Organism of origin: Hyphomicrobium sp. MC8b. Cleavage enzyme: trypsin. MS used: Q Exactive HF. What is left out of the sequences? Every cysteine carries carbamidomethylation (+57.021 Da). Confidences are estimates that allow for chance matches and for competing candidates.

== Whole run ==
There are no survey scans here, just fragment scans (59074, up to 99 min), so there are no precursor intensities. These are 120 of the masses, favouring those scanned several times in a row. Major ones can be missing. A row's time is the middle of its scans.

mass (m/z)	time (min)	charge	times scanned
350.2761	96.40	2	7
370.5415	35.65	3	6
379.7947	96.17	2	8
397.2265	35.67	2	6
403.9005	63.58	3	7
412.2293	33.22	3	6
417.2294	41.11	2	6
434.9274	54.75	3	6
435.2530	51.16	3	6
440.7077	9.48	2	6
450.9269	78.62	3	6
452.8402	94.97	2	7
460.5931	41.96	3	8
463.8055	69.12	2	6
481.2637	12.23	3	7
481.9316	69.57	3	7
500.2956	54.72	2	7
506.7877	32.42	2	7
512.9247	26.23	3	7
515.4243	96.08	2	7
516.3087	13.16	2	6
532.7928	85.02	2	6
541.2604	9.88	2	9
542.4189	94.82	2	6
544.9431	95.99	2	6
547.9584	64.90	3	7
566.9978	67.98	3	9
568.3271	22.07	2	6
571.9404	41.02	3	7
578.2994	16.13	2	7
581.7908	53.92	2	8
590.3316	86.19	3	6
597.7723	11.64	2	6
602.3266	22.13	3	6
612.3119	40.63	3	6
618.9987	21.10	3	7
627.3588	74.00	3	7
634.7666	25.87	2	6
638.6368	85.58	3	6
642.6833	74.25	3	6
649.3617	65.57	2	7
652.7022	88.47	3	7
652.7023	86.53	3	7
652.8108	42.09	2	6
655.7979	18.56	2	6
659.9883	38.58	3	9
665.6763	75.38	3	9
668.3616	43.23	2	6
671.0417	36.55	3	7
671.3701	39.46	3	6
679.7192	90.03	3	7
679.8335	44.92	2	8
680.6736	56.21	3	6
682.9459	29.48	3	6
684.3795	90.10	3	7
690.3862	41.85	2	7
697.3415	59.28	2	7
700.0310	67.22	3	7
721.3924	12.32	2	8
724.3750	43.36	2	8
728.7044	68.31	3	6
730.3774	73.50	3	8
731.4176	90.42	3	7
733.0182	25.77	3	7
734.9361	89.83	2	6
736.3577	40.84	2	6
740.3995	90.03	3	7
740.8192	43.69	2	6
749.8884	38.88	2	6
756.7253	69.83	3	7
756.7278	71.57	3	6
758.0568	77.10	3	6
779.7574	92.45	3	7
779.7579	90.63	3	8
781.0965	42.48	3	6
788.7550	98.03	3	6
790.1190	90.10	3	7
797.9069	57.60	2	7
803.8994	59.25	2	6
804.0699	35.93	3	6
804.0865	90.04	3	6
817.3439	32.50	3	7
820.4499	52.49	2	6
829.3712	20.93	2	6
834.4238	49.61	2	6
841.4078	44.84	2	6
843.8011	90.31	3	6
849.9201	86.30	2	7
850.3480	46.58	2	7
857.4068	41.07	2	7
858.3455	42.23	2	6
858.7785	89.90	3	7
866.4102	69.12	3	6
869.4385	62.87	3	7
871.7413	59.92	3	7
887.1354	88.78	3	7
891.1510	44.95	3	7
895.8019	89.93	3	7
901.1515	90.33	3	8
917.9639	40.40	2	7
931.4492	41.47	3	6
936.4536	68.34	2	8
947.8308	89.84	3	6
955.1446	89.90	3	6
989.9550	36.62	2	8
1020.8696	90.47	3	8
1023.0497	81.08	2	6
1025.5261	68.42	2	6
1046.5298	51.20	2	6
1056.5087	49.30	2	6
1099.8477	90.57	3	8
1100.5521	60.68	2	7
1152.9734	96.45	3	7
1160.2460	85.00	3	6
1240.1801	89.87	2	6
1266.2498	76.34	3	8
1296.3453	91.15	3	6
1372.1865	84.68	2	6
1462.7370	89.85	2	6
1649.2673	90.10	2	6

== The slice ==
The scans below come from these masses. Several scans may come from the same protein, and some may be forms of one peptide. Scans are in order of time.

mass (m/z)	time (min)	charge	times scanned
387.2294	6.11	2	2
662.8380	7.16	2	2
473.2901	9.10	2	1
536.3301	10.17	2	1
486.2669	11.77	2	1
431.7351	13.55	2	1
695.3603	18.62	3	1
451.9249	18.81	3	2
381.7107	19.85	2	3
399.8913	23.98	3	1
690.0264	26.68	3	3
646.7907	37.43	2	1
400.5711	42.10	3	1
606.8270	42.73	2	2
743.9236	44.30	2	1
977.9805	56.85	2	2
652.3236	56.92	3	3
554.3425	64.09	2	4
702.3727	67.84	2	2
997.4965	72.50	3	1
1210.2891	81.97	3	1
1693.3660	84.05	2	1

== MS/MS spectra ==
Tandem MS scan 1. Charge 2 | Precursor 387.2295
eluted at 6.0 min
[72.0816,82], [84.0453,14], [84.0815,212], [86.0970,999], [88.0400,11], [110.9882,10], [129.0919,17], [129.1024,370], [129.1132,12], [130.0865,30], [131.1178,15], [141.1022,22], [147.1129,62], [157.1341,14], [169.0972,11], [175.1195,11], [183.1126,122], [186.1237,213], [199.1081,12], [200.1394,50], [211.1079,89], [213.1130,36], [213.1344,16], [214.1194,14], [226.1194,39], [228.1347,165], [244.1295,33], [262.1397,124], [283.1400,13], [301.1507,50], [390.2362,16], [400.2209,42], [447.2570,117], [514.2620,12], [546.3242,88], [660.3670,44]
Hits:
1. LNVGKDK [0.99]
Assigned peaks: 72.0816 Imm-V, 84.0815 Imm-K-NH3, 86.0970 Imm-L/I, 88.0400 Imm-D, 129.1024 y(1)-H2O, 130.0865 y(1)-NH3, 147.1129 y(1), 186.1237 internal-GK, 200.1394 a(2), 211.1079 b(2)-NH3, 214.1194 internal-NV, 228.1347 b(2), 244.1295 y(2)-H2O, 262.1397 y(2), 301.1507 internal-GKD, 390.2362 y(3), 400.2209 internal-VGKD, 447.2570 y(4), 546.3242 y(5), 660.3670 y(6)

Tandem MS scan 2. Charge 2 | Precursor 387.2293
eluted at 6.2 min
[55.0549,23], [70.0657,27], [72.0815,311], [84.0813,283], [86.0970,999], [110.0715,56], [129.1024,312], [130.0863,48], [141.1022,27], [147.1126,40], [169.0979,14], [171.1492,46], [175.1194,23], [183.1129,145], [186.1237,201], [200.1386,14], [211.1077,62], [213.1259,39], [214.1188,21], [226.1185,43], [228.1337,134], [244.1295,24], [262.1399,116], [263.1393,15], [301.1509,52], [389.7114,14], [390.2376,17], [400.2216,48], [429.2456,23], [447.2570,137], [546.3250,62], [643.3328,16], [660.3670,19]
Same precursor as scan 1 and at about the same time. Shared peaks include scan 1's b(2), y(1), y(2), y(3), y(4), y(5) and y(6).
Hits:
1. LNVGKDK [0.99]
Assigned peaks: 72.0815 Imm-V, 84.0813 Imm-K-NH3, 86.0970 Imm-L/I, 129.1024 y(1)-H2O, 130.0863 y(1)-NH3, 147.1126 y(1), 186.1237 internal-GK, 200.1386 a(2), 211.1077 b(2)-NH3, 214.1188 internal-NV, 228.1337 b(2), 244.1295 y(2)-H2O, 262.1399 y(2), 301.1509 internal-GKD, 390.2376 y(3), 400.2216 internal-VGKD, 429.2456 y(4)-H2O, 447.2570 y(4), 546.3250 y(5), 660.3670 y(6)

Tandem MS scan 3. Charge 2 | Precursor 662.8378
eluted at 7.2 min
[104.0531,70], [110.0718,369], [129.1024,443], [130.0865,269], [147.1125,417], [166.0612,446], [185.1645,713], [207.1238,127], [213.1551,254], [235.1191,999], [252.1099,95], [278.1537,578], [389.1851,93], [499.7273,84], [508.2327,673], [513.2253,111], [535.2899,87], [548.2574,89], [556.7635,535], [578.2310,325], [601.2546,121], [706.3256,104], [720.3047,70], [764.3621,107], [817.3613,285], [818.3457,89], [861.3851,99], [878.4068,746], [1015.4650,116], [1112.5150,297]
Hits:
1. VIPHNNDKEMK [0.99]
Assigned peaks: 104.0531 Imm-M, 110.0718 Imm-H, 129.1024 y(1)-H2O, 130.0865 y(1)-NH3, 147.1125 y(1), 185.1645 a(2), 207.1238 internal-PH-CO, 235.1191 internal-PH, 252.1099 internal-HN, 278.1537 y(2), 389.1851 y(3)-H2O, 499.7273 y(8)-NH3++, 508.2327 y(8)++, 535.2899 y(4), 556.7635 y(9)++, 578.2310 internal-PHNND, 706.3256 internal-PHNNDK, 764.3621 y(6), 861.3851 y(7)-NH3, 878.4068 y(7), 1015.4650 y(8), 1112.5150 y(9)

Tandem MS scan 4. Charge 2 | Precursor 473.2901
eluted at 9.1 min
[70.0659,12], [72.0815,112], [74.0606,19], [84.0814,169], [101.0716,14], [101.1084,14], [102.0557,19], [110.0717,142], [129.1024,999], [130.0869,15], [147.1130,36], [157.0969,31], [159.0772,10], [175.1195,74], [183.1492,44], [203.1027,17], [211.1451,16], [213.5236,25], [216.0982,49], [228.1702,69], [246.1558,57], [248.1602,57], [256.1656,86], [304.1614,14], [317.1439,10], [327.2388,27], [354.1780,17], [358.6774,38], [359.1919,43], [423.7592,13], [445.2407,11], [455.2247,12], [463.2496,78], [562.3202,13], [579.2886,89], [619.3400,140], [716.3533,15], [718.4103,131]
Hits:
1. VKVGVSQTK [0.99]
Assigned peaks: 72.0815 Imm-V, 74.0606 Imm-T, 84.0814 Imm-K-NH3, 101.0716 Imm-Q, 101.1084 Imm-K, 129.1024 y(1)-H2O, 130.0869 y(1)-NH3, 147.1130 y(1), 211.1451 b(2)-NH3, 228.1702 b(2), 248.1602 y(2), 256.1656 internal-VGV, 317.1439 internal-SQT, 327.2388 b(3), 359.1919 y(3)-NH3, 423.7592 y(8)++, 445.2407 y(4)-H2O, 463.2496 y(4), 562.3202 y(5), 619.3400 y(6), 718.4103 y(7)

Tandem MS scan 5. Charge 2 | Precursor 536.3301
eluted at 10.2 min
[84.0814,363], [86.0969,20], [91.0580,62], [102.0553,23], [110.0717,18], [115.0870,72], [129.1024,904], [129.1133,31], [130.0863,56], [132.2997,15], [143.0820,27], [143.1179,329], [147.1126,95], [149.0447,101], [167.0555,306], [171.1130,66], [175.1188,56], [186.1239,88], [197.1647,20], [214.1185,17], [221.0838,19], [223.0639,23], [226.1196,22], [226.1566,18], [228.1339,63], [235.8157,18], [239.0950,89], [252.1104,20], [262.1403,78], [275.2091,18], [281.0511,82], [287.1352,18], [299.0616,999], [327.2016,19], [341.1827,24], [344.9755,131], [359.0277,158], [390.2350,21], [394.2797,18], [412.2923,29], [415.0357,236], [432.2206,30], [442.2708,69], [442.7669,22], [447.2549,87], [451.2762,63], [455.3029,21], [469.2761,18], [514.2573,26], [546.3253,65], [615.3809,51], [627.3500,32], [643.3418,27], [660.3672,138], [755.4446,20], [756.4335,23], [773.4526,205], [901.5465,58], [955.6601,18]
Against scan 1, the neutral mass is about 298.20 Da heavier. The peaks in common include scan 1's y(1), y(2), y(3), y(4), y(5) and y(6).
Hits:
1. AVKLNVGKDK [0.99]
Assigned peaks: 84.0814 Imm-K-NH3, 86.0969 Imm-L/I, 129.1024 y(1)-H2O, 130.0863 y(1)-NH3, 143.1179 a(2), 147.1126 y(1), 171.1130 b(2), 262.1403 y(2), 327.2016 internal-LNV, 390.2350 y(3), 394.2797 b(4)-H2O, 412.2923 b(4), 442.2708 y(8)-H2O++, 442.7669 y(8)-NH3++, 447.2549 y(4), 451.2762 y(8)++, 546.3253 y(5), 643.3418 y(6)-NH3, 660.3672 y(6), 755.4446 y(7)-H2O, 773.4526 y(7), 901.5465 y(8)

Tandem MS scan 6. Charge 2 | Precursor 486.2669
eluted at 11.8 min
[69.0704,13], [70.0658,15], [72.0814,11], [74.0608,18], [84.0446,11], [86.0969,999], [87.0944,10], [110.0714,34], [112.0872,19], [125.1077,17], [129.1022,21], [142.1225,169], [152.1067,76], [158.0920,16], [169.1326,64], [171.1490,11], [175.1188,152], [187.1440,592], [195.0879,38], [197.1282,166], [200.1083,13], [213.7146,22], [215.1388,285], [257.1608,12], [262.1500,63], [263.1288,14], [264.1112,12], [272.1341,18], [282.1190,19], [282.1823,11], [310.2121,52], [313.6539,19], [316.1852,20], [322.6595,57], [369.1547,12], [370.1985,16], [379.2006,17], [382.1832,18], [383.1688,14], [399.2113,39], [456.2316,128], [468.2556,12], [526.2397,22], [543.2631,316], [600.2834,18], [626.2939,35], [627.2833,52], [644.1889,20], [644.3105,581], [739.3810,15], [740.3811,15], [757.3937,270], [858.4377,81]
Hits:
1. LTITSGHSR [0.99]
Assigned peaks: 74.0608 Imm-T, 86.0969 Imm-L/I, 110.0714 Imm-H, 112.0872 Imm-R-NH3, 158.0920 y(1)-NH3, 175.1188 y(1), 187.1440 a(2), 195.0879 internal-GH, 197.1282 b(2)-H2O, 215.1388 b(2), 262.1500 y(2), 263.1288 y(5)-H2O++, 264.1112 internal-SGH-H2O, 272.1341 y(5)++, 282.1190 internal-SGH, 310.2121 b(3)-H2O, 313.6539 y(6)-H2O++, 316.1852 internal-TIT, 322.6595 y(6)++, 370.1985 y(7)-H2O++, 379.2006 y(7)++, 382.1832 y(3)-NH3, 383.1688 internal-TSGH, 399.2113 y(3), 456.2316 y(4), 526.2397 y(5)-NH3, 543.2631 y(5), 626.2939 y(6)-H2O, 627.2833 y(6)-NH3, 644.3105 y(6), 739.3810 y(7)-H2O, 757.3937 y(7), 858.4377 y(8)

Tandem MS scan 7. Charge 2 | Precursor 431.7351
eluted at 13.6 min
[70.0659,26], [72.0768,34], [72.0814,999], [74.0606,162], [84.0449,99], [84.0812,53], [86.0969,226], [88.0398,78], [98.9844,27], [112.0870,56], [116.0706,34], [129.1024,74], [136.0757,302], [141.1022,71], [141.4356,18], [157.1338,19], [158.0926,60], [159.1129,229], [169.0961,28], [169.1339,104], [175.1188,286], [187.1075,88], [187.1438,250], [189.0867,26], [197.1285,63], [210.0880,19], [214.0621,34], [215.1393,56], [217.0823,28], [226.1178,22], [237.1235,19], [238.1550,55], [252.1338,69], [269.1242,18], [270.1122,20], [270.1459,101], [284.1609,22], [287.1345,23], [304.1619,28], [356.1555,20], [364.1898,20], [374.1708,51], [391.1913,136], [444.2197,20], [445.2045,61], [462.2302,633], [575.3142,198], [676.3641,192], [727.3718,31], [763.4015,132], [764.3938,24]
Hits:
1. VSTIASER [0.99]
Assigned peaks: 72.0814 Imm-V, 74.0606 Imm-T, 84.0449 Imm-E-H2O, 86.0969 Imm-L/I, 112.0870 Imm-R-NH3, 158.0926 y(1)-NH3, 159.1129 a(2), 169.0961 b(2)-H2O, 175.1188 y(1), 187.1075 b(2), 187.1438 internal-TI-CO, 189.0867 internal-ST, 197.1285 internal-TI-H2O, 215.1393 internal-TI, 217.0823 internal-SE, 270.1459 b(3)-H2O, 287.1345 y(2)-NH3, 304.1619 y(2), 374.1708 y(3)-NH3, 391.1913 y(3), 444.2197 y(4)-H2O, 445.2045 y(4)-NH3, 462.2302 y(4), 575.3142 y(5), 676.3641 y(6)

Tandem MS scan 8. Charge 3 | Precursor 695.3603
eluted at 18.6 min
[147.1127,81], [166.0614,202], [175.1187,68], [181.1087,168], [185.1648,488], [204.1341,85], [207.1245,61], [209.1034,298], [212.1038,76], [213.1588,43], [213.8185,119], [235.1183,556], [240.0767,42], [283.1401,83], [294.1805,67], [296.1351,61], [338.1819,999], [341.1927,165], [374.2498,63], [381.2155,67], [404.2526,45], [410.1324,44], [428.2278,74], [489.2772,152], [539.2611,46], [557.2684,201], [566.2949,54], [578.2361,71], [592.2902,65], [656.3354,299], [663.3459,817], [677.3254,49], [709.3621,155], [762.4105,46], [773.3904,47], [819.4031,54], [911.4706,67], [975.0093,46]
Hits:
1. VIPHNNDKEM(ox)KVPNASFK [0.99]
Assigned peaks: 147.1127 y(1), 185.1648 a(2), 207.1245 internal-PH-CO, 212.1038 internal-PN, 213.1588 b(2), 235.1183 internal-PH, 283.1401 internal-PNA, 294.1805 y(2), 338.1819 b(6)++, 381.2155 y(3), 566.2949 y(5), 592.2902 y(15)+++, 663.3459 y(6), 762.4105 y(7), 819.4031 y(14)++

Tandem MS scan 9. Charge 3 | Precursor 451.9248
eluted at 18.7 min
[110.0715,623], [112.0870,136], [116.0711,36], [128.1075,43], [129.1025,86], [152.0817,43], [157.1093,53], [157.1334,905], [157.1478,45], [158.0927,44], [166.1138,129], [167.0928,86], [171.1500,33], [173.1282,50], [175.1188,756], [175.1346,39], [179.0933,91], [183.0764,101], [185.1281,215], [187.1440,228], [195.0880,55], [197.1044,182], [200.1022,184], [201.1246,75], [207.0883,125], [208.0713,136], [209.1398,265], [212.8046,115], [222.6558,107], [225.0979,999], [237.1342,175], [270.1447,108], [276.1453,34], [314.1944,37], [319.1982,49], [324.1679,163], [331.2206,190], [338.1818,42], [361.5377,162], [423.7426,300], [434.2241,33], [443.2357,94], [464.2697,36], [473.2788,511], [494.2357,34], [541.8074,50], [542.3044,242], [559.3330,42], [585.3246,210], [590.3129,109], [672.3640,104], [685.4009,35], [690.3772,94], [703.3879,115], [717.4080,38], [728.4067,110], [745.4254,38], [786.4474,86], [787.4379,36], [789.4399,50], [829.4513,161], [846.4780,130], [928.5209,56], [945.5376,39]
Hits:
1. ALSHVTSVVERR [0.99]
Assigned peaks: 110.0715 Imm-H, 112.0870 Imm-R-NH3, 157.1093 y(1)-H2O, 157.1334 a(2), 158.0927 y(1)-NH3, 166.1138 y(2)++, 173.1282 internal-LS-CO, 175.1188 y(1), 185.1281 b(2), 197.1044 internal-SH-CO, 201.1246 internal-LS, 207.0883 internal-SH-H2O, 209.1398 internal-HV-CO, 225.0979 internal-SH, 237.1342 internal-HV, 314.1944 y(2)-NH3, 324.1679 internal-SHV, 331.2206 y(2), 338.1818 internal-LSH, 361.5377 y(9)+++, 423.7426 y(7)++, 443.2357 y(3)-NH3, 464.2697 y(8)-H2O++, 473.2788 y(8)++, 541.8074 y(9)++, 542.3044 y(4)-NH3, 559.3330 y(4), 585.3246 y(10)++, 728.4067 y(6)-NH3, 745.4254 y(6), 829.4513 y(7)-NH3, 846.4780 y(7), 928.5209 y(8)-NH3, 945.5376 y(8)

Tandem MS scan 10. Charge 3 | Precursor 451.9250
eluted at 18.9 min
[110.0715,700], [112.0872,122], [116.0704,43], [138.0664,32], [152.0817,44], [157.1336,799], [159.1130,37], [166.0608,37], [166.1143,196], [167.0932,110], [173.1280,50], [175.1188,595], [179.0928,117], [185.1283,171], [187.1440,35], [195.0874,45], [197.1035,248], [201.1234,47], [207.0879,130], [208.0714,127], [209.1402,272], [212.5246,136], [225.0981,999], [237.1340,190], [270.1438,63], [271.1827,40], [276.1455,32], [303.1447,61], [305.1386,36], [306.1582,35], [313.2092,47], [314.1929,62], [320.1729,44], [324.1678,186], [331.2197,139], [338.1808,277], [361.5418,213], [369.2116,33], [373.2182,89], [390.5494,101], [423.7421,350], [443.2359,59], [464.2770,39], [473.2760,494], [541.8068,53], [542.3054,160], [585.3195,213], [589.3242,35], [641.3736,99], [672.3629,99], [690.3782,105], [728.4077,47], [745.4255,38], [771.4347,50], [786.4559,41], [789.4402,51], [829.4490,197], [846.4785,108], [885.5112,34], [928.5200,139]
The same precursor as scan 9 and at about the same time. The peaks in common include that scan's y(2)++, y(6), y(7), y(7)++, y(8)++, y(9)++, y(9)+++ and y(10)++.
Hits:
1. ALSHVTSVVERR [0.99]
Assigned peaks: 110.0715 Imm-H, 112.0872 Imm-R-NH3, 157.1336 a(2), 166.1143 y(2)++, 173.1280 internal-LS-CO, 175.1188 y(1), 185.1283 b(2), 197.1035 internal-SH-CO, 201.1234 internal-LS, 207.0879 internal-SH-H2O, 209.1402 internal-HV-CO, 225.0981 internal-SH, 237.1340 internal-HV, 306.1582 internal-SHV-H2O, 313.2092 y(2)-H2O, 314.1929 y(2)-NH3, 320.1729 internal-LSH-H2O, 324.1678 internal-SHV, 331.2197 y(2), 338.1808 internal-LSH, 361.5418 y(9)+++, 373.2182 y(6)++, 390.5494 y(10)+++, 423.7421 y(7)++, 443.2359 y(3)-NH3, 464.2770 y(8)-H2O++, 473.2760 y(8)++, 541.8068 y(9)++, 542.3054 y(4)-NH3, 585.3195 y(10)++, 641.3736 y(5)-NH3, 728.4077 y(6)-NH3, 745.4255 y(6), 829.4490 y(7)-NH3, 846.4785 y(7), 928.5200 y(8)-NH3

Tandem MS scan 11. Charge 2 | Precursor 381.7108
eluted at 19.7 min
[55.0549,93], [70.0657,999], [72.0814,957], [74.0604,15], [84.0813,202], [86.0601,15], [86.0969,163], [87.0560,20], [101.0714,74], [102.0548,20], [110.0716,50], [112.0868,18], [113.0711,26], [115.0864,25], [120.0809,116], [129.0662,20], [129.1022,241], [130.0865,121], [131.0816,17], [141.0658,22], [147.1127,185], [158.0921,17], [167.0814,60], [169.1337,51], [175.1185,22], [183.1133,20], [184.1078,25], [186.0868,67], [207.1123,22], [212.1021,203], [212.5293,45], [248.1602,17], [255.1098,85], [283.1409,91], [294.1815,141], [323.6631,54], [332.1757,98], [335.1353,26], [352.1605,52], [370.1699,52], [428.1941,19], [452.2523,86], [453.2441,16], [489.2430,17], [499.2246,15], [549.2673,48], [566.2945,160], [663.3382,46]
Against scan 8, this peptide measures about 1321.65 Da lighter. Shared peaks include scan 8's y(1), y(2), y(5) and y(6).
Hits:
1. VPNASFK [0.85]
Assigned peaks: 70.0657 Imm-P, 72.0814 Imm-V, 84.0813 Imm-K-NH3, 87.0560 Imm-N, 120.0809 Imm-F, 129.1022 y(1)-H2O, 130.0865 y(1)-NH3, 147.1127 y(1), 158.0921 internal-NA-CO, 169.1337 a(2), 184.1078 internal-PN-CO, 186.0868 internal-NA, 212.1021 internal-PN, 283.1409 internal-PNA, 294.1815 y(2), 323.6631 y(6)-NH3++, 332.1757 y(6)++, 370.1699 internal-PNAS, 452.2523 y(4), 549.2673 y(5)-NH3, 566.2945 y(5), 663.3382 y(6)

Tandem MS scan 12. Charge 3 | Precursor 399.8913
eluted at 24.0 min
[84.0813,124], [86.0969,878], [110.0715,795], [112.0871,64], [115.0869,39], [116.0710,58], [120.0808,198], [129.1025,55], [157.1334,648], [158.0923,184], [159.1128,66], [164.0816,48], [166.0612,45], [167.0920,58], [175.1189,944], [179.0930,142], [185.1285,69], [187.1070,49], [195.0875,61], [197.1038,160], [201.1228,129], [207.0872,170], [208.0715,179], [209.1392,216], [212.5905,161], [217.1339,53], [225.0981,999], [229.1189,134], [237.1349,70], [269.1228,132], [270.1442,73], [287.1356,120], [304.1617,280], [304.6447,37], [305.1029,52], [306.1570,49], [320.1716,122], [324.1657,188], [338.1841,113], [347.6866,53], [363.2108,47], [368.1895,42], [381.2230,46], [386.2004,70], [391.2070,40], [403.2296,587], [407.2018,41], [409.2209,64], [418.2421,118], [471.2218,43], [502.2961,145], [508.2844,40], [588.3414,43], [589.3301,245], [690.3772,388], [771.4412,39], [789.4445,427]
Compared with scan 9, this peptide measures about 156.10 Da lighter. The peaks in common include that scan's b(2) and y(1). Moved by the same mass: scan 9's y(4) to 403.2296 (y(3) here), y(6) to 589.3301 (y(5) here), y(7) to 690.3772 (y(6) here), y(8) to 789.4445 (y(7) here).
Hits:
1. ALSHVTSVVER [0.99]
Assigned peaks: 86.0969 Imm-L/I, 110.0715 Imm-H, 112.0871 Imm-R-NH3, 157.1334 a(2), 158.0923 y(1)-NH3, 159.1128 internal-SV-CO, 175.1189 y(1), 185.1285 b(2), 187.1070 internal-SV, 197.1038 internal-SH-CO, 201.1228 internal-LS, 207.0872 internal-SH-H2O, 209.1392 internal-HV-CO, 225.0981 internal-SH, 229.1189 internal-VE, 237.1349 internal-HV, 287.1356 y(2)-NH3, 304.1617 y(2), 306.1570 internal-SHV-H2O, 320.1716 internal-LSH-H2O, 324.1657 internal-SHV, 338.1841 internal-LSH, 381.2230 a(4), 386.2004 y(3)-NH3, 391.2070 b(4)-H2O, 403.2296 y(3), 409.2209 b(4), 502.2961 y(4), 508.2844 b(5), 589.3301 y(5), 690.3772 y(6), 771.4412 y(7)-H2O, 789.4445 y(7)

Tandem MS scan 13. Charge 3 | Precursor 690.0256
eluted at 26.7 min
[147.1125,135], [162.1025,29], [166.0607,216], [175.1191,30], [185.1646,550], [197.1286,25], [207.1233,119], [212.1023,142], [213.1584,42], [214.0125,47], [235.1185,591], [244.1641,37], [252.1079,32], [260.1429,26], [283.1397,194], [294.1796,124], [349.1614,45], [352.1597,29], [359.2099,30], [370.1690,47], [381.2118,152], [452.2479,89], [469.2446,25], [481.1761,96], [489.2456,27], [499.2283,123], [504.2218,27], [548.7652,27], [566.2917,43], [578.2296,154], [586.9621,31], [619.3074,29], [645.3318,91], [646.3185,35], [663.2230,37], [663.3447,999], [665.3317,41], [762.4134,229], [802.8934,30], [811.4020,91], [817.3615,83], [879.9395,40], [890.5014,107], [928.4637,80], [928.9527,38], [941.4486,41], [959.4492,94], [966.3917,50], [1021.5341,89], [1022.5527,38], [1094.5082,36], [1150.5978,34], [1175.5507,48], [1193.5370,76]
Relative to scan 8, this peptide measures about 16.00 Da lighter. Shared peaks include scan 8's b(2), y(1), y(2), y(3), y(5), y(6) and y(7). Moved by the same mass, divided by the ion's charge: that scan's y(14)++ to 811.4020.
Hits:
1. VIPHNNDKEMKVPNASFK [0.99]
Assigned peaks: 147.1125 y(1), 185.1646 a(2), 197.1286 internal-VP, 207.1233 internal-PH-CO, 212.1023 internal-PN, 213.1584 b(2), 235.1185 internal-PH, 252.1079 internal-HN, 260.1429 internal-MK, 283.1397 internal-PNA, 294.1796 y(2), 349.1614 internal-PHN, 359.2099 internal-MKV, 370.1690 internal-PNAS, 381.2118 y(3), 452.2479 y(4), 481.1761 internal-HNND, 566.2917 y(5), 578.2296 internal-PHNND, 619.3074 y(16)+++, 645.3318 y(6)-H2O, 646.3185 y(6)-NH3, 663.3447 y(6), 762.4134 y(7), 802.8934 y(14)-NH3++, 811.4020 y(14)++, 879.9395 y(15)++, 890.5014 y(8), 928.4637 y(16)++, 1021.5341 y(9), 1150.5978 y(10)

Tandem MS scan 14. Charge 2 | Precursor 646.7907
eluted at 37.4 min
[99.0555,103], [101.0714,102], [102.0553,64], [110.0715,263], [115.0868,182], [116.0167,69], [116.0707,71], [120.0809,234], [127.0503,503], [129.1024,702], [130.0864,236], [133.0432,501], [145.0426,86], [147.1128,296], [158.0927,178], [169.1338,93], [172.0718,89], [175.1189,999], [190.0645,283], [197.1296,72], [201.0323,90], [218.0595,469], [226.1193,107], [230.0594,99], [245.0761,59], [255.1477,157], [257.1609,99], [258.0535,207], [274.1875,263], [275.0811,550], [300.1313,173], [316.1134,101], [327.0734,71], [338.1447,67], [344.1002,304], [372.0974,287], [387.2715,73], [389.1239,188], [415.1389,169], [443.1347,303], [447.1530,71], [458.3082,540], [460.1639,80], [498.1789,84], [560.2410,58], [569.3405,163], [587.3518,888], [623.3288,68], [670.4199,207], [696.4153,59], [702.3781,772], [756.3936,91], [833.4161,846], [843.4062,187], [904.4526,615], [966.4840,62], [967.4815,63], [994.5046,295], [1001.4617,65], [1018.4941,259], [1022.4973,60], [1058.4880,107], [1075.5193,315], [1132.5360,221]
Hits: unidentified

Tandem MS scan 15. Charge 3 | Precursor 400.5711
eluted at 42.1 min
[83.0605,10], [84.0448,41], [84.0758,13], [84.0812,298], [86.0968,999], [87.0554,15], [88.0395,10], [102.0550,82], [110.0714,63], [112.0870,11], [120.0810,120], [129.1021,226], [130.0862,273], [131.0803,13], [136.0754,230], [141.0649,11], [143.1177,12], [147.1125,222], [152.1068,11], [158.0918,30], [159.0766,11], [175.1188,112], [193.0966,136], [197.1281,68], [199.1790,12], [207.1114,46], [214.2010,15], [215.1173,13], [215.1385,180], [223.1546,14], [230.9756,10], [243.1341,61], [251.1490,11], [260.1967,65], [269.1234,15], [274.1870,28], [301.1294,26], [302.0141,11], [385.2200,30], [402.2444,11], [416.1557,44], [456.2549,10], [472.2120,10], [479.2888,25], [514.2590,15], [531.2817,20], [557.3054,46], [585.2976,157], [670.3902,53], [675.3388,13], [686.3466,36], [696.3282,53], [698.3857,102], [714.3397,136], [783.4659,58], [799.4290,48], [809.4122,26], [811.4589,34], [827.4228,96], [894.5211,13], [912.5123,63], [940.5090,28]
Hits:
1. LEIERGELLK [0.80]
Assigned peaks: 84.0448 Imm-E-H2O, 84.0812 Imm-K-NH3, 86.0968 Imm-L/I, 102.0550 Imm-E, 112.0870 Imm-R-NH3, 129.1021 y(1)-H2O, 130.0862 y(1)-NH3, 147.1125 y(1), 215.1385 a(2), 243.1341 b(2), 260.1967 y(2), 456.2549 internal-IERG, 472.2120 internal-ERGE, 479.2888 y(8)++, 670.3902 a(6), 698.3857 b(6), 799.4290 a(7), 809.4122 b(7)-H2O, 827.4228 b(7), 912.5123 a(8), 940.5090 b(8)

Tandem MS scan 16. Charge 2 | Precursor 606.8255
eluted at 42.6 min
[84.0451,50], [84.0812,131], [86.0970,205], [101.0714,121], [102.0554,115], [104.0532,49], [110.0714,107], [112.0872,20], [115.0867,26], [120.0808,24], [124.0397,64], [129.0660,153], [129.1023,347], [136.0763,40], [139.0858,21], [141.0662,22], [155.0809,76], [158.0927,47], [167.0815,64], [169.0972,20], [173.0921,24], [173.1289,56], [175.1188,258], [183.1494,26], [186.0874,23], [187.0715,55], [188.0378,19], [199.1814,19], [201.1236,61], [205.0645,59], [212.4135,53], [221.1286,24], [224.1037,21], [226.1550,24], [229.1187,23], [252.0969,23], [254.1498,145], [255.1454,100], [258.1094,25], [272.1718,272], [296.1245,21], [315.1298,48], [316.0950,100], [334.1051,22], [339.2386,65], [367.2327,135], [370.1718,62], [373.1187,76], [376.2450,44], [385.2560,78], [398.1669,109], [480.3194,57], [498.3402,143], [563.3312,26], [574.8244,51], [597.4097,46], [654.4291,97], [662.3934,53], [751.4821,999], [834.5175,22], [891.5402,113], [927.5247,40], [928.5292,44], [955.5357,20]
Hits: unassigned

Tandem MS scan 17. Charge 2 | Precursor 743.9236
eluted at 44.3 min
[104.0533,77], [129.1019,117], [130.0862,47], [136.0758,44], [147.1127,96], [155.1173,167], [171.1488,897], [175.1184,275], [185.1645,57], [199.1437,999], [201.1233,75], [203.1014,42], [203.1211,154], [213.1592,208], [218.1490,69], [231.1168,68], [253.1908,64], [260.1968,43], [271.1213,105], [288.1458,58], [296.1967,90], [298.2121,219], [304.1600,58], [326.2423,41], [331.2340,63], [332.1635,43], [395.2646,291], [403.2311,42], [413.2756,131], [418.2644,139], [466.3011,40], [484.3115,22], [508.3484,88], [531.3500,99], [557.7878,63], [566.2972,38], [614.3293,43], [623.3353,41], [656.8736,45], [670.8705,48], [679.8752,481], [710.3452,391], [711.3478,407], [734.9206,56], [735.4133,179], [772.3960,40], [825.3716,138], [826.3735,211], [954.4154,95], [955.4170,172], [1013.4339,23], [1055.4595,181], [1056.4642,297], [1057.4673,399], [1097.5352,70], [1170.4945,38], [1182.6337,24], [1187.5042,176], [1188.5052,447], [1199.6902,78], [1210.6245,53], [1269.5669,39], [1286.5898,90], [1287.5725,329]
Hits:
1. MRLEIERGELLK [0.90]
Assigned peaks: 104.0533 Imm-M, 129.1019 y(1)-H2O, 130.0862 y(1)-NH3, 147.1127 y(1), 260.1968 y(2), 271.1213 b(2)-NH3, 288.1458 b(2), 484.3115 y(4)-H2O, 557.7878 b(9)++, 614.3293 b(10)++, 670.8705 b(11)++, 734.9206 prec-H2O++, 735.4133 prec-NH3++, 772.3960 b(6), 1097.5352 b(9)-NH3, 1199.6902 y(10), 1210.6245 b(10)-NH3

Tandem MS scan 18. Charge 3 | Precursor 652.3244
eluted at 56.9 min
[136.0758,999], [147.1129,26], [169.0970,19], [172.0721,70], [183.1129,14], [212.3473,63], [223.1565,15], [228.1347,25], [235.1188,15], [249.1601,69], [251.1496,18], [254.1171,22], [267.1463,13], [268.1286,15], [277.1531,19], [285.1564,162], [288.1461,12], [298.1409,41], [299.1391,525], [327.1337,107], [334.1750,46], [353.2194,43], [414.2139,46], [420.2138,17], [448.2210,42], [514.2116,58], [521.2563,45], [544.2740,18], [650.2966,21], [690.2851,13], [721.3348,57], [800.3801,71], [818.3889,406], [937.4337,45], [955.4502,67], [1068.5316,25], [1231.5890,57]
Hits:
1. YYLNGIYLHPAETN(deam)GTK [0.95]
Assigned peaks: 136.0758 Imm-Y, 147.1129 y(1), 169.0970 internal-PA, 172.0721 internal-NG, 223.1565 internal-LH-CO, 228.1347 internal-LN, 235.1188 internal-HP, 249.1601 internal-YL-CO, 251.1496 internal-LH, 277.1531 internal-YL, 285.1564 internal-LNG, 298.1409 internal-PAE, 299.1391 a(2), 327.1337 b(2), 334.1750 internal-GIY, 414.2139 internal-YLH, 448.2210 internal-YLNG, 514.2116 internal-PAETN(deam), 521.2563 y(5), 650.2966 y(6), 721.3348 y(7), 800.3801 y(8)-H2O, 818.3889 y(8), 937.4337 y(9)-H2O, 955.4502 y(9), 1068.5316 y(10), 1231.5890 y(11)

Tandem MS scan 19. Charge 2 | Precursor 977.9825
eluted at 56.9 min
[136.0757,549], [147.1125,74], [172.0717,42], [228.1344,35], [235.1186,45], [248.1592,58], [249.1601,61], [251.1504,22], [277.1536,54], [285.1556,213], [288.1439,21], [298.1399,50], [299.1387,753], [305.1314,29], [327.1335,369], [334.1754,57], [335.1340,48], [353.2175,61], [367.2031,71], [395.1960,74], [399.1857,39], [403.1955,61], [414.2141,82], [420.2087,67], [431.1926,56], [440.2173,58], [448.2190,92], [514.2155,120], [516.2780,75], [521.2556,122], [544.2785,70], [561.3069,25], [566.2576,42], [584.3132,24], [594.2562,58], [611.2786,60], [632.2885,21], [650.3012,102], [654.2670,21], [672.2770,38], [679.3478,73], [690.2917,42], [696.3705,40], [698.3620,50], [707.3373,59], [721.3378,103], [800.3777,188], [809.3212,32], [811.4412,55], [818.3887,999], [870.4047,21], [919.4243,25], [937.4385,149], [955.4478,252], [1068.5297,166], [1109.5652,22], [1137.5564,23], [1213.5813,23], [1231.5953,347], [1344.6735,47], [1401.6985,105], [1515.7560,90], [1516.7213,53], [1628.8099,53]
Same neutral mass as scan 18, at another charge and at about the same time. The peaks in common include that scan's y(1), y(5), y(6), y(7), y(8), y(9), y(10) and y(11).
Hits:
1. YYLNGIYLHPAETN(deam)GTK [0.90]
Assigned peaks: 136.0757 Imm-Y, 147.1125 y(1), 172.0717 internal-NG, 228.1344 internal-LN, 235.1186 internal-HP, 248.1592 y(2), 249.1601 internal-YL-CO, 251.1504 internal-LH, 277.1536 internal-YL, 285.1556 internal-LNG, 298.1399 internal-PAE, 299.1387 a(2), 327.1335 b(2), 334.1754 internal-GIY, 399.1857 internal-PAET, 414.2141 internal-YLH, 420.2087 y(4), 440.2173 b(3), 448.2190 internal-YLNG, 514.2155 internal-PAETN(deam), 521.2556 y(5), 594.2562 b(5)-NH3, 611.2786 b(5), 632.2885 y(6)-H2O, 650.3012 y(6), 707.3373 b(6)-NH3, 721.3378 y(7), 800.3777 y(8)-H2O, 818.3887 y(8), 870.4047 b(7)-NH3, 937.4385 y(9)-H2O, 955.4478 y(9), 1068.5297 y(10), 1213.5813 y(11)-H2O, 1231.5953 y(11), 1344.6735 y(12), 1401.6985 y(13), 1515.7560 y(14), 1628.8099 y(15)

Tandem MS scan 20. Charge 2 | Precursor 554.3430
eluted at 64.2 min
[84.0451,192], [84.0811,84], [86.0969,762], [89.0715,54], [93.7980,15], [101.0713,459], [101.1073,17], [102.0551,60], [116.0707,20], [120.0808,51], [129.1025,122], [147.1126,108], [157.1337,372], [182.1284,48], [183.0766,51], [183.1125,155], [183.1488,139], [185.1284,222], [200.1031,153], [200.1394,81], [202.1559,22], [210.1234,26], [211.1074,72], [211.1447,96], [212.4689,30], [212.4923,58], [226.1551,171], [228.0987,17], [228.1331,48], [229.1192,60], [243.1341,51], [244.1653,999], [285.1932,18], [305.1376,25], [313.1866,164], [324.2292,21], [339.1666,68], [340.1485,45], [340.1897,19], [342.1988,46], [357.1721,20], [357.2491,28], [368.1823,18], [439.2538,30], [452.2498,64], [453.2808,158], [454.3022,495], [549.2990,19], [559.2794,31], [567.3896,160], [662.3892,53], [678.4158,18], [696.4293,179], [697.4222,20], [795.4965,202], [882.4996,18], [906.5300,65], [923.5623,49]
Hits:
1. LAQVELPLPK [0.99]
Assigned peaks: 84.0451 Imm-E-H2O, 84.0811 Imm-K-NH3, 86.0969 Imm-L/I, 101.0713 Imm-Q, 101.1073 Imm-K, 102.0551 Imm-E, 129.1025 y(1)-H2O, 147.1126 y(1), 157.1337 a(2), 183.1488 internal-LP-CO, 185.1284 b(2), 200.1031 internal-AQ, 200.1394 internal-QV-CO, 211.1074 internal-VE-H2O, 211.1447 internal-LP, 226.1551 y(2)-H2O, 228.1331 internal-QV, 229.1192 internal-VE, 243.1341 internal-EL, 244.1653 y(2), 285.1932 a(3), 313.1866 b(3), 324.2292 internal-LPL, 357.2491 y(3), 439.2538 internal-VELP, 453.2808 y(8)-H2O++, 454.3022 y(4), 567.3896 y(5), 678.4158 y(6)-H2O, 696.4293 y(6), 795.4965 y(7), 906.5300 y(8)-NH3, 923.5623 y(8)

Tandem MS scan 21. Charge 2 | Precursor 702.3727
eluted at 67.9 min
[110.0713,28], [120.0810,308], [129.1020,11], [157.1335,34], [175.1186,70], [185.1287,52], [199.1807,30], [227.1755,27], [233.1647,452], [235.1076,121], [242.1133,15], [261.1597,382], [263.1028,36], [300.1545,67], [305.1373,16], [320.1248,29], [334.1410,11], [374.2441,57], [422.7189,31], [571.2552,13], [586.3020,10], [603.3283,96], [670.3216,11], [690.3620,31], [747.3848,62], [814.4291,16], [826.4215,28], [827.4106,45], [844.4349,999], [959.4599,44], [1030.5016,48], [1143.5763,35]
Hits:
1. FLLADPGSPTMVR [0.99]
Assigned peaks: 120.0810 Imm-F, 157.1335 internal-LA-CO, 175.1186 y(1), 185.1287 internal-LA, 199.1807 internal-LL-CO, 227.1755 internal-LL, 233.1647 a(2), 242.1133 internal-PGS, 261.1597 b(2), 300.1545 internal-LAD, 374.2441 b(3), 422.7189 y(8)++, 571.2552 internal-PGSPTM, 586.3020 y(5)-NH3, 603.3283 y(5), 690.3620 y(6), 747.3848 y(7), 826.4215 y(8)-H2O, 827.4106 y(8)-NH3, 844.4349 y(8), 959.4599 y(9), 1030.5016 y(10), 1143.5763 y(11)

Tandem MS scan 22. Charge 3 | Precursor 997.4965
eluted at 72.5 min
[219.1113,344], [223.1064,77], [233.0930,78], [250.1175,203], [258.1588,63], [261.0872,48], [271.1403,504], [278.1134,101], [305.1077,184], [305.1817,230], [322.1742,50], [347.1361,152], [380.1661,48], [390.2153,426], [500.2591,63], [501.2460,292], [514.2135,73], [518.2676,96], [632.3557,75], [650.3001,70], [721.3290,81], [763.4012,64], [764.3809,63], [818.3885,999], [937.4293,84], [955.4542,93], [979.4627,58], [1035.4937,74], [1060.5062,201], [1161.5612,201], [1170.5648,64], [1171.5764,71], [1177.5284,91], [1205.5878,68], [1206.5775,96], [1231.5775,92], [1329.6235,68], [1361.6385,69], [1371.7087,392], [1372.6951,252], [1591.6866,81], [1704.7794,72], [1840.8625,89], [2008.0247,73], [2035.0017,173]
Hits:
1. FAISTEETRYYLNGIYLHPAETN(deam)GTK at M+1 [0.65]
Assigned peaks: 219.1113 b(2), 305.1817 y(3), 514.2135 internal-PAETN(deam), 518.2676 b(9)++, 650.3001 y(6), 721.3290 y(7), 818.3885 y(8), 937.4293 y(9)-H2O, 955.4542 y(9), 1035.4937 b(9), 1161.5612 b(20)-H2O++, 1170.5648 b(20)++, 1231.5775 y(11), 1329.6235 y(23)++, 1361.6385 b(11), 2035.0017 b(17)

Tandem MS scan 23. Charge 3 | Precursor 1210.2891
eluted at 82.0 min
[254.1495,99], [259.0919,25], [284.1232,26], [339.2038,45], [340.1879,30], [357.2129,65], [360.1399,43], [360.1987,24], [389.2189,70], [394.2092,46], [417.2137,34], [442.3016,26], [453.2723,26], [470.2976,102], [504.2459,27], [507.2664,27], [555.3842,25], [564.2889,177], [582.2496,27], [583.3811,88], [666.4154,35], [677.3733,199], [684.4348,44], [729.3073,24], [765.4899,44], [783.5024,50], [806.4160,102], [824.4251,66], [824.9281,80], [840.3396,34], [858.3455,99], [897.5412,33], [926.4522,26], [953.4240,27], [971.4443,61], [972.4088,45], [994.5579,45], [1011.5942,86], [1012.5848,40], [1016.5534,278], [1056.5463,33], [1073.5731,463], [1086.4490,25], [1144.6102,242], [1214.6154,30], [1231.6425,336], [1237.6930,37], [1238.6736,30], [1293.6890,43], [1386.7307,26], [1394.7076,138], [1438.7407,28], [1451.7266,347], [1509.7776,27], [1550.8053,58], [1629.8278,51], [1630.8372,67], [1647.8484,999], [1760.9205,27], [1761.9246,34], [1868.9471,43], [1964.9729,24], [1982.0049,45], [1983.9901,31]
Hits:
1. DKLILTVNNPEGGSATEEIPVGYSAGPLEIGFNAR [0.99]
Assigned peaks: 254.1495 internal-PVG, 259.0919 internal-EE, 284.1232 internal-PEG, 339.2038 b(3)-H2O, 340.1879 b(3)-NH3, 357.2129 b(3), 360.1399 internal-TEE, 360.1987 y(3), 417.2137 internal-PVGY, 442.3016 a(4), 453.2723 b(4)-NH3, 470.2976 b(4), 504.2459 internal-PVGYS, 507.2664 y(4), 555.3842 a(5), 564.2889 y(5), 583.3811 b(5), 666.4154 b(6)-H2O, 677.3733 y(6), 684.4348 b(6), 765.4899 b(7)-H2O, 783.5024 b(7), 806.4160 y(7), 824.4251 y(16)++, 824.9281 y(16)++ M+1, 897.5412 b(8), 926.4522 b(18)-NH3++, 994.5579 b(9)-NH3, 1016.5534 y(9), 1056.5463 y(10)-NH3, 1073.5731 y(10), 1144.6102 y(11), 1214.6154 y(12)-NH3, 1231.6425 y(12), 1394.7076 y(13), 1438.7407 b(14), 1451.7266 y(14), 1509.7776 b(15), 1550.8053 y(15), 1629.8278 y(16)-H2O, 1630.8372 y(16)-H2O M+1, 1647.8484 y(16), 1760.9205 y(17), 1761.9246 y(17) M+1, 1964.9729 b(19)-NH3, 1982.0049 b(19)

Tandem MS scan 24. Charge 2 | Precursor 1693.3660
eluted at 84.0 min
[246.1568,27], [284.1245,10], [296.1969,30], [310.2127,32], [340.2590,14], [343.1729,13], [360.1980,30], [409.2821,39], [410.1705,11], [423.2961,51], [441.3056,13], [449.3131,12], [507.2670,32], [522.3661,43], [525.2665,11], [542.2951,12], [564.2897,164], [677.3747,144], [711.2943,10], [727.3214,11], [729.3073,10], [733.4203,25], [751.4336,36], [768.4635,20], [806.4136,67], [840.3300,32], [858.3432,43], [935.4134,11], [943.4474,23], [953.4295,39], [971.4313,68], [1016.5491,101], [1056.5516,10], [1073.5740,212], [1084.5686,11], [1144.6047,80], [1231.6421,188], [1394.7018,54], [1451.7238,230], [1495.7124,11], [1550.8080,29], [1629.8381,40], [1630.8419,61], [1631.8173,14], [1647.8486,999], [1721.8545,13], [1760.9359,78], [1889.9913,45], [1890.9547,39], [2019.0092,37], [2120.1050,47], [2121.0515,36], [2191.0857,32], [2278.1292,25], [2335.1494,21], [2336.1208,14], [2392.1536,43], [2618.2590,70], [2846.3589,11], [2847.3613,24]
Against scan 23, this peptide measures about 243.13 Da lighter. Recurring here: that scan's y(10), y(11), y(12), y(13), y(14), y(15), y(16) and y(17). Shifted by that mass: scan 23's b(5) to 340.2590 (b(3) here), b(6) to 441.3056 (b(4) here).
Hits:
1. LILTVNNPEGGSATEEIPVGYSAGPLEIGFNAR [0.99]
Assigned peaks: 246.1568 y(2), 284.1245 internal-PEG, 310.2127 internal-IPV, 340.2590 b(3), 343.1729 y(3)-NH3, 360.1980 y(3), 423.2961 b(4)-H2O, 441.3056 b(4), 507.2670 y(4), 522.3661 b(5)-H2O, 564.2897 y(5), 677.3747 y(6), 751.4336 b(7)-NH3, 768.4635 b(7), 806.4136 y(7), 1016.5491 y(9), 1056.5516 y(10)-NH3, 1073.5740 y(10), 1144.6047 y(11), 1231.6421 y(12), 1394.7018 y(13), 1451.7238 y(14), 1550.8080 y(15), 1629.8381 y(16)-H2O, 1630.8419 y(16)-H2O M+1, 1647.8486 y(16), 1721.8545 b(17)-NH3, 1760.9359 y(17), 1889.9913 y(18), 2019.0092 y(19), 2191.0857 y(21), 2278.1292 y(22), 2335.1494 y(23), 2392.1536 y(24), 2618.2590 y(26), 2846.3589 y(28), 2847.3613 y(28) M+1

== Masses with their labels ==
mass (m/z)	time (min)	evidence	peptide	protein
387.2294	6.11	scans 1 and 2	LNVGKDK	Beta sliding clamp (A0A1I7MTF9)
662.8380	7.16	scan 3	VIPHNNDKEMK	Beta sliding clamp (A0A1I7MTF9)
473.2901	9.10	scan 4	VKVGVSQTK	Beta sliding clamp (A0A1I7MTF9)
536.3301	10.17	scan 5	AVKLNVGKDK	Beta sliding clamp (A0A1I7MTF9)
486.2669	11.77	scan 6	LTITSGHSR	Beta sliding clamp (A0A1I7MTF9)
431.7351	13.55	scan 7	VSTIASER	Beta sliding clamp (A0A1I7MTF9)
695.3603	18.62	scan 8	VIPHNNDKEM(ox)KVPNASFK	Beta sliding clamp (A0A1I7MTF9)
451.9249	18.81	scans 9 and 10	ALSHVTSVVERR	Beta sliding clamp (A0A1I7MTF9)
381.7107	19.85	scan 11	VPNASFK	Beta sliding clamp (A0A1I7MTF9)
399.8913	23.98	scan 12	ALSHVTSVVER	Beta sliding clamp (A0A1I7MTF9)
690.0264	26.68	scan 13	VIPHNNDKEMKVPNASFK	Beta sliding clamp (A0A1I7MTF9)
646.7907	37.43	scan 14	unknown	-
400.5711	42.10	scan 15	LEIERGELLK (uncertain)	Beta sliding clamp (A0A1I7MTF9), if the peptide is right
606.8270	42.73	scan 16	unknown	-
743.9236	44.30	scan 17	MRLEIERGELLK	Beta sliding clamp (A0A1I7MTF9)
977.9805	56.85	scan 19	YYLNGIYLHPAETN(deam)GTK	Beta sliding clamp (A0A1I7MTF9)
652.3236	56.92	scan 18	YYLNGIYLHPAETN(deam)GTK	Beta sliding clamp (A0A1I7MTF9)
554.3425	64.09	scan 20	LAQVELPLPK	Beta sliding clamp (A0A1I7MTF9)
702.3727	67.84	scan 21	FLLADPGSPTMVR	Beta sliding clamp (A0A1I7MTF9)
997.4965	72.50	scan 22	FAISTEETRYYLNGIYLHPAETN(deam)GTK at M+1 (uncertain)	Beta sliding clamp (A0A1I7MTF9), if the peptide is right
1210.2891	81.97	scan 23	DKLILTVNNPEGGSATEEIPVGYSAGPLEIGFNAR	a variant or close relative of Beta sliding clamp (A0A1I7MTF9)
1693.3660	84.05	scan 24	LILTVNNPEGGSATEEIPVGYSAGPLEIGFNAR	a variant or close relative of Beta sliding clamp (A0A1I7MTF9)

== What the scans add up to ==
- Scans 1, 2, 3, 4, 5, 6, 7, 8, 9, 10, 11, 12, 13, 17, 18, 19, 20, 21, 23 and 24: 16 peptides of Beta sliding clamp (SAMN04488557_0021, A0A1I7MTF9, Hyphomicrobium facile) or of its close relatives. Scans 15 and 22 may belong here too.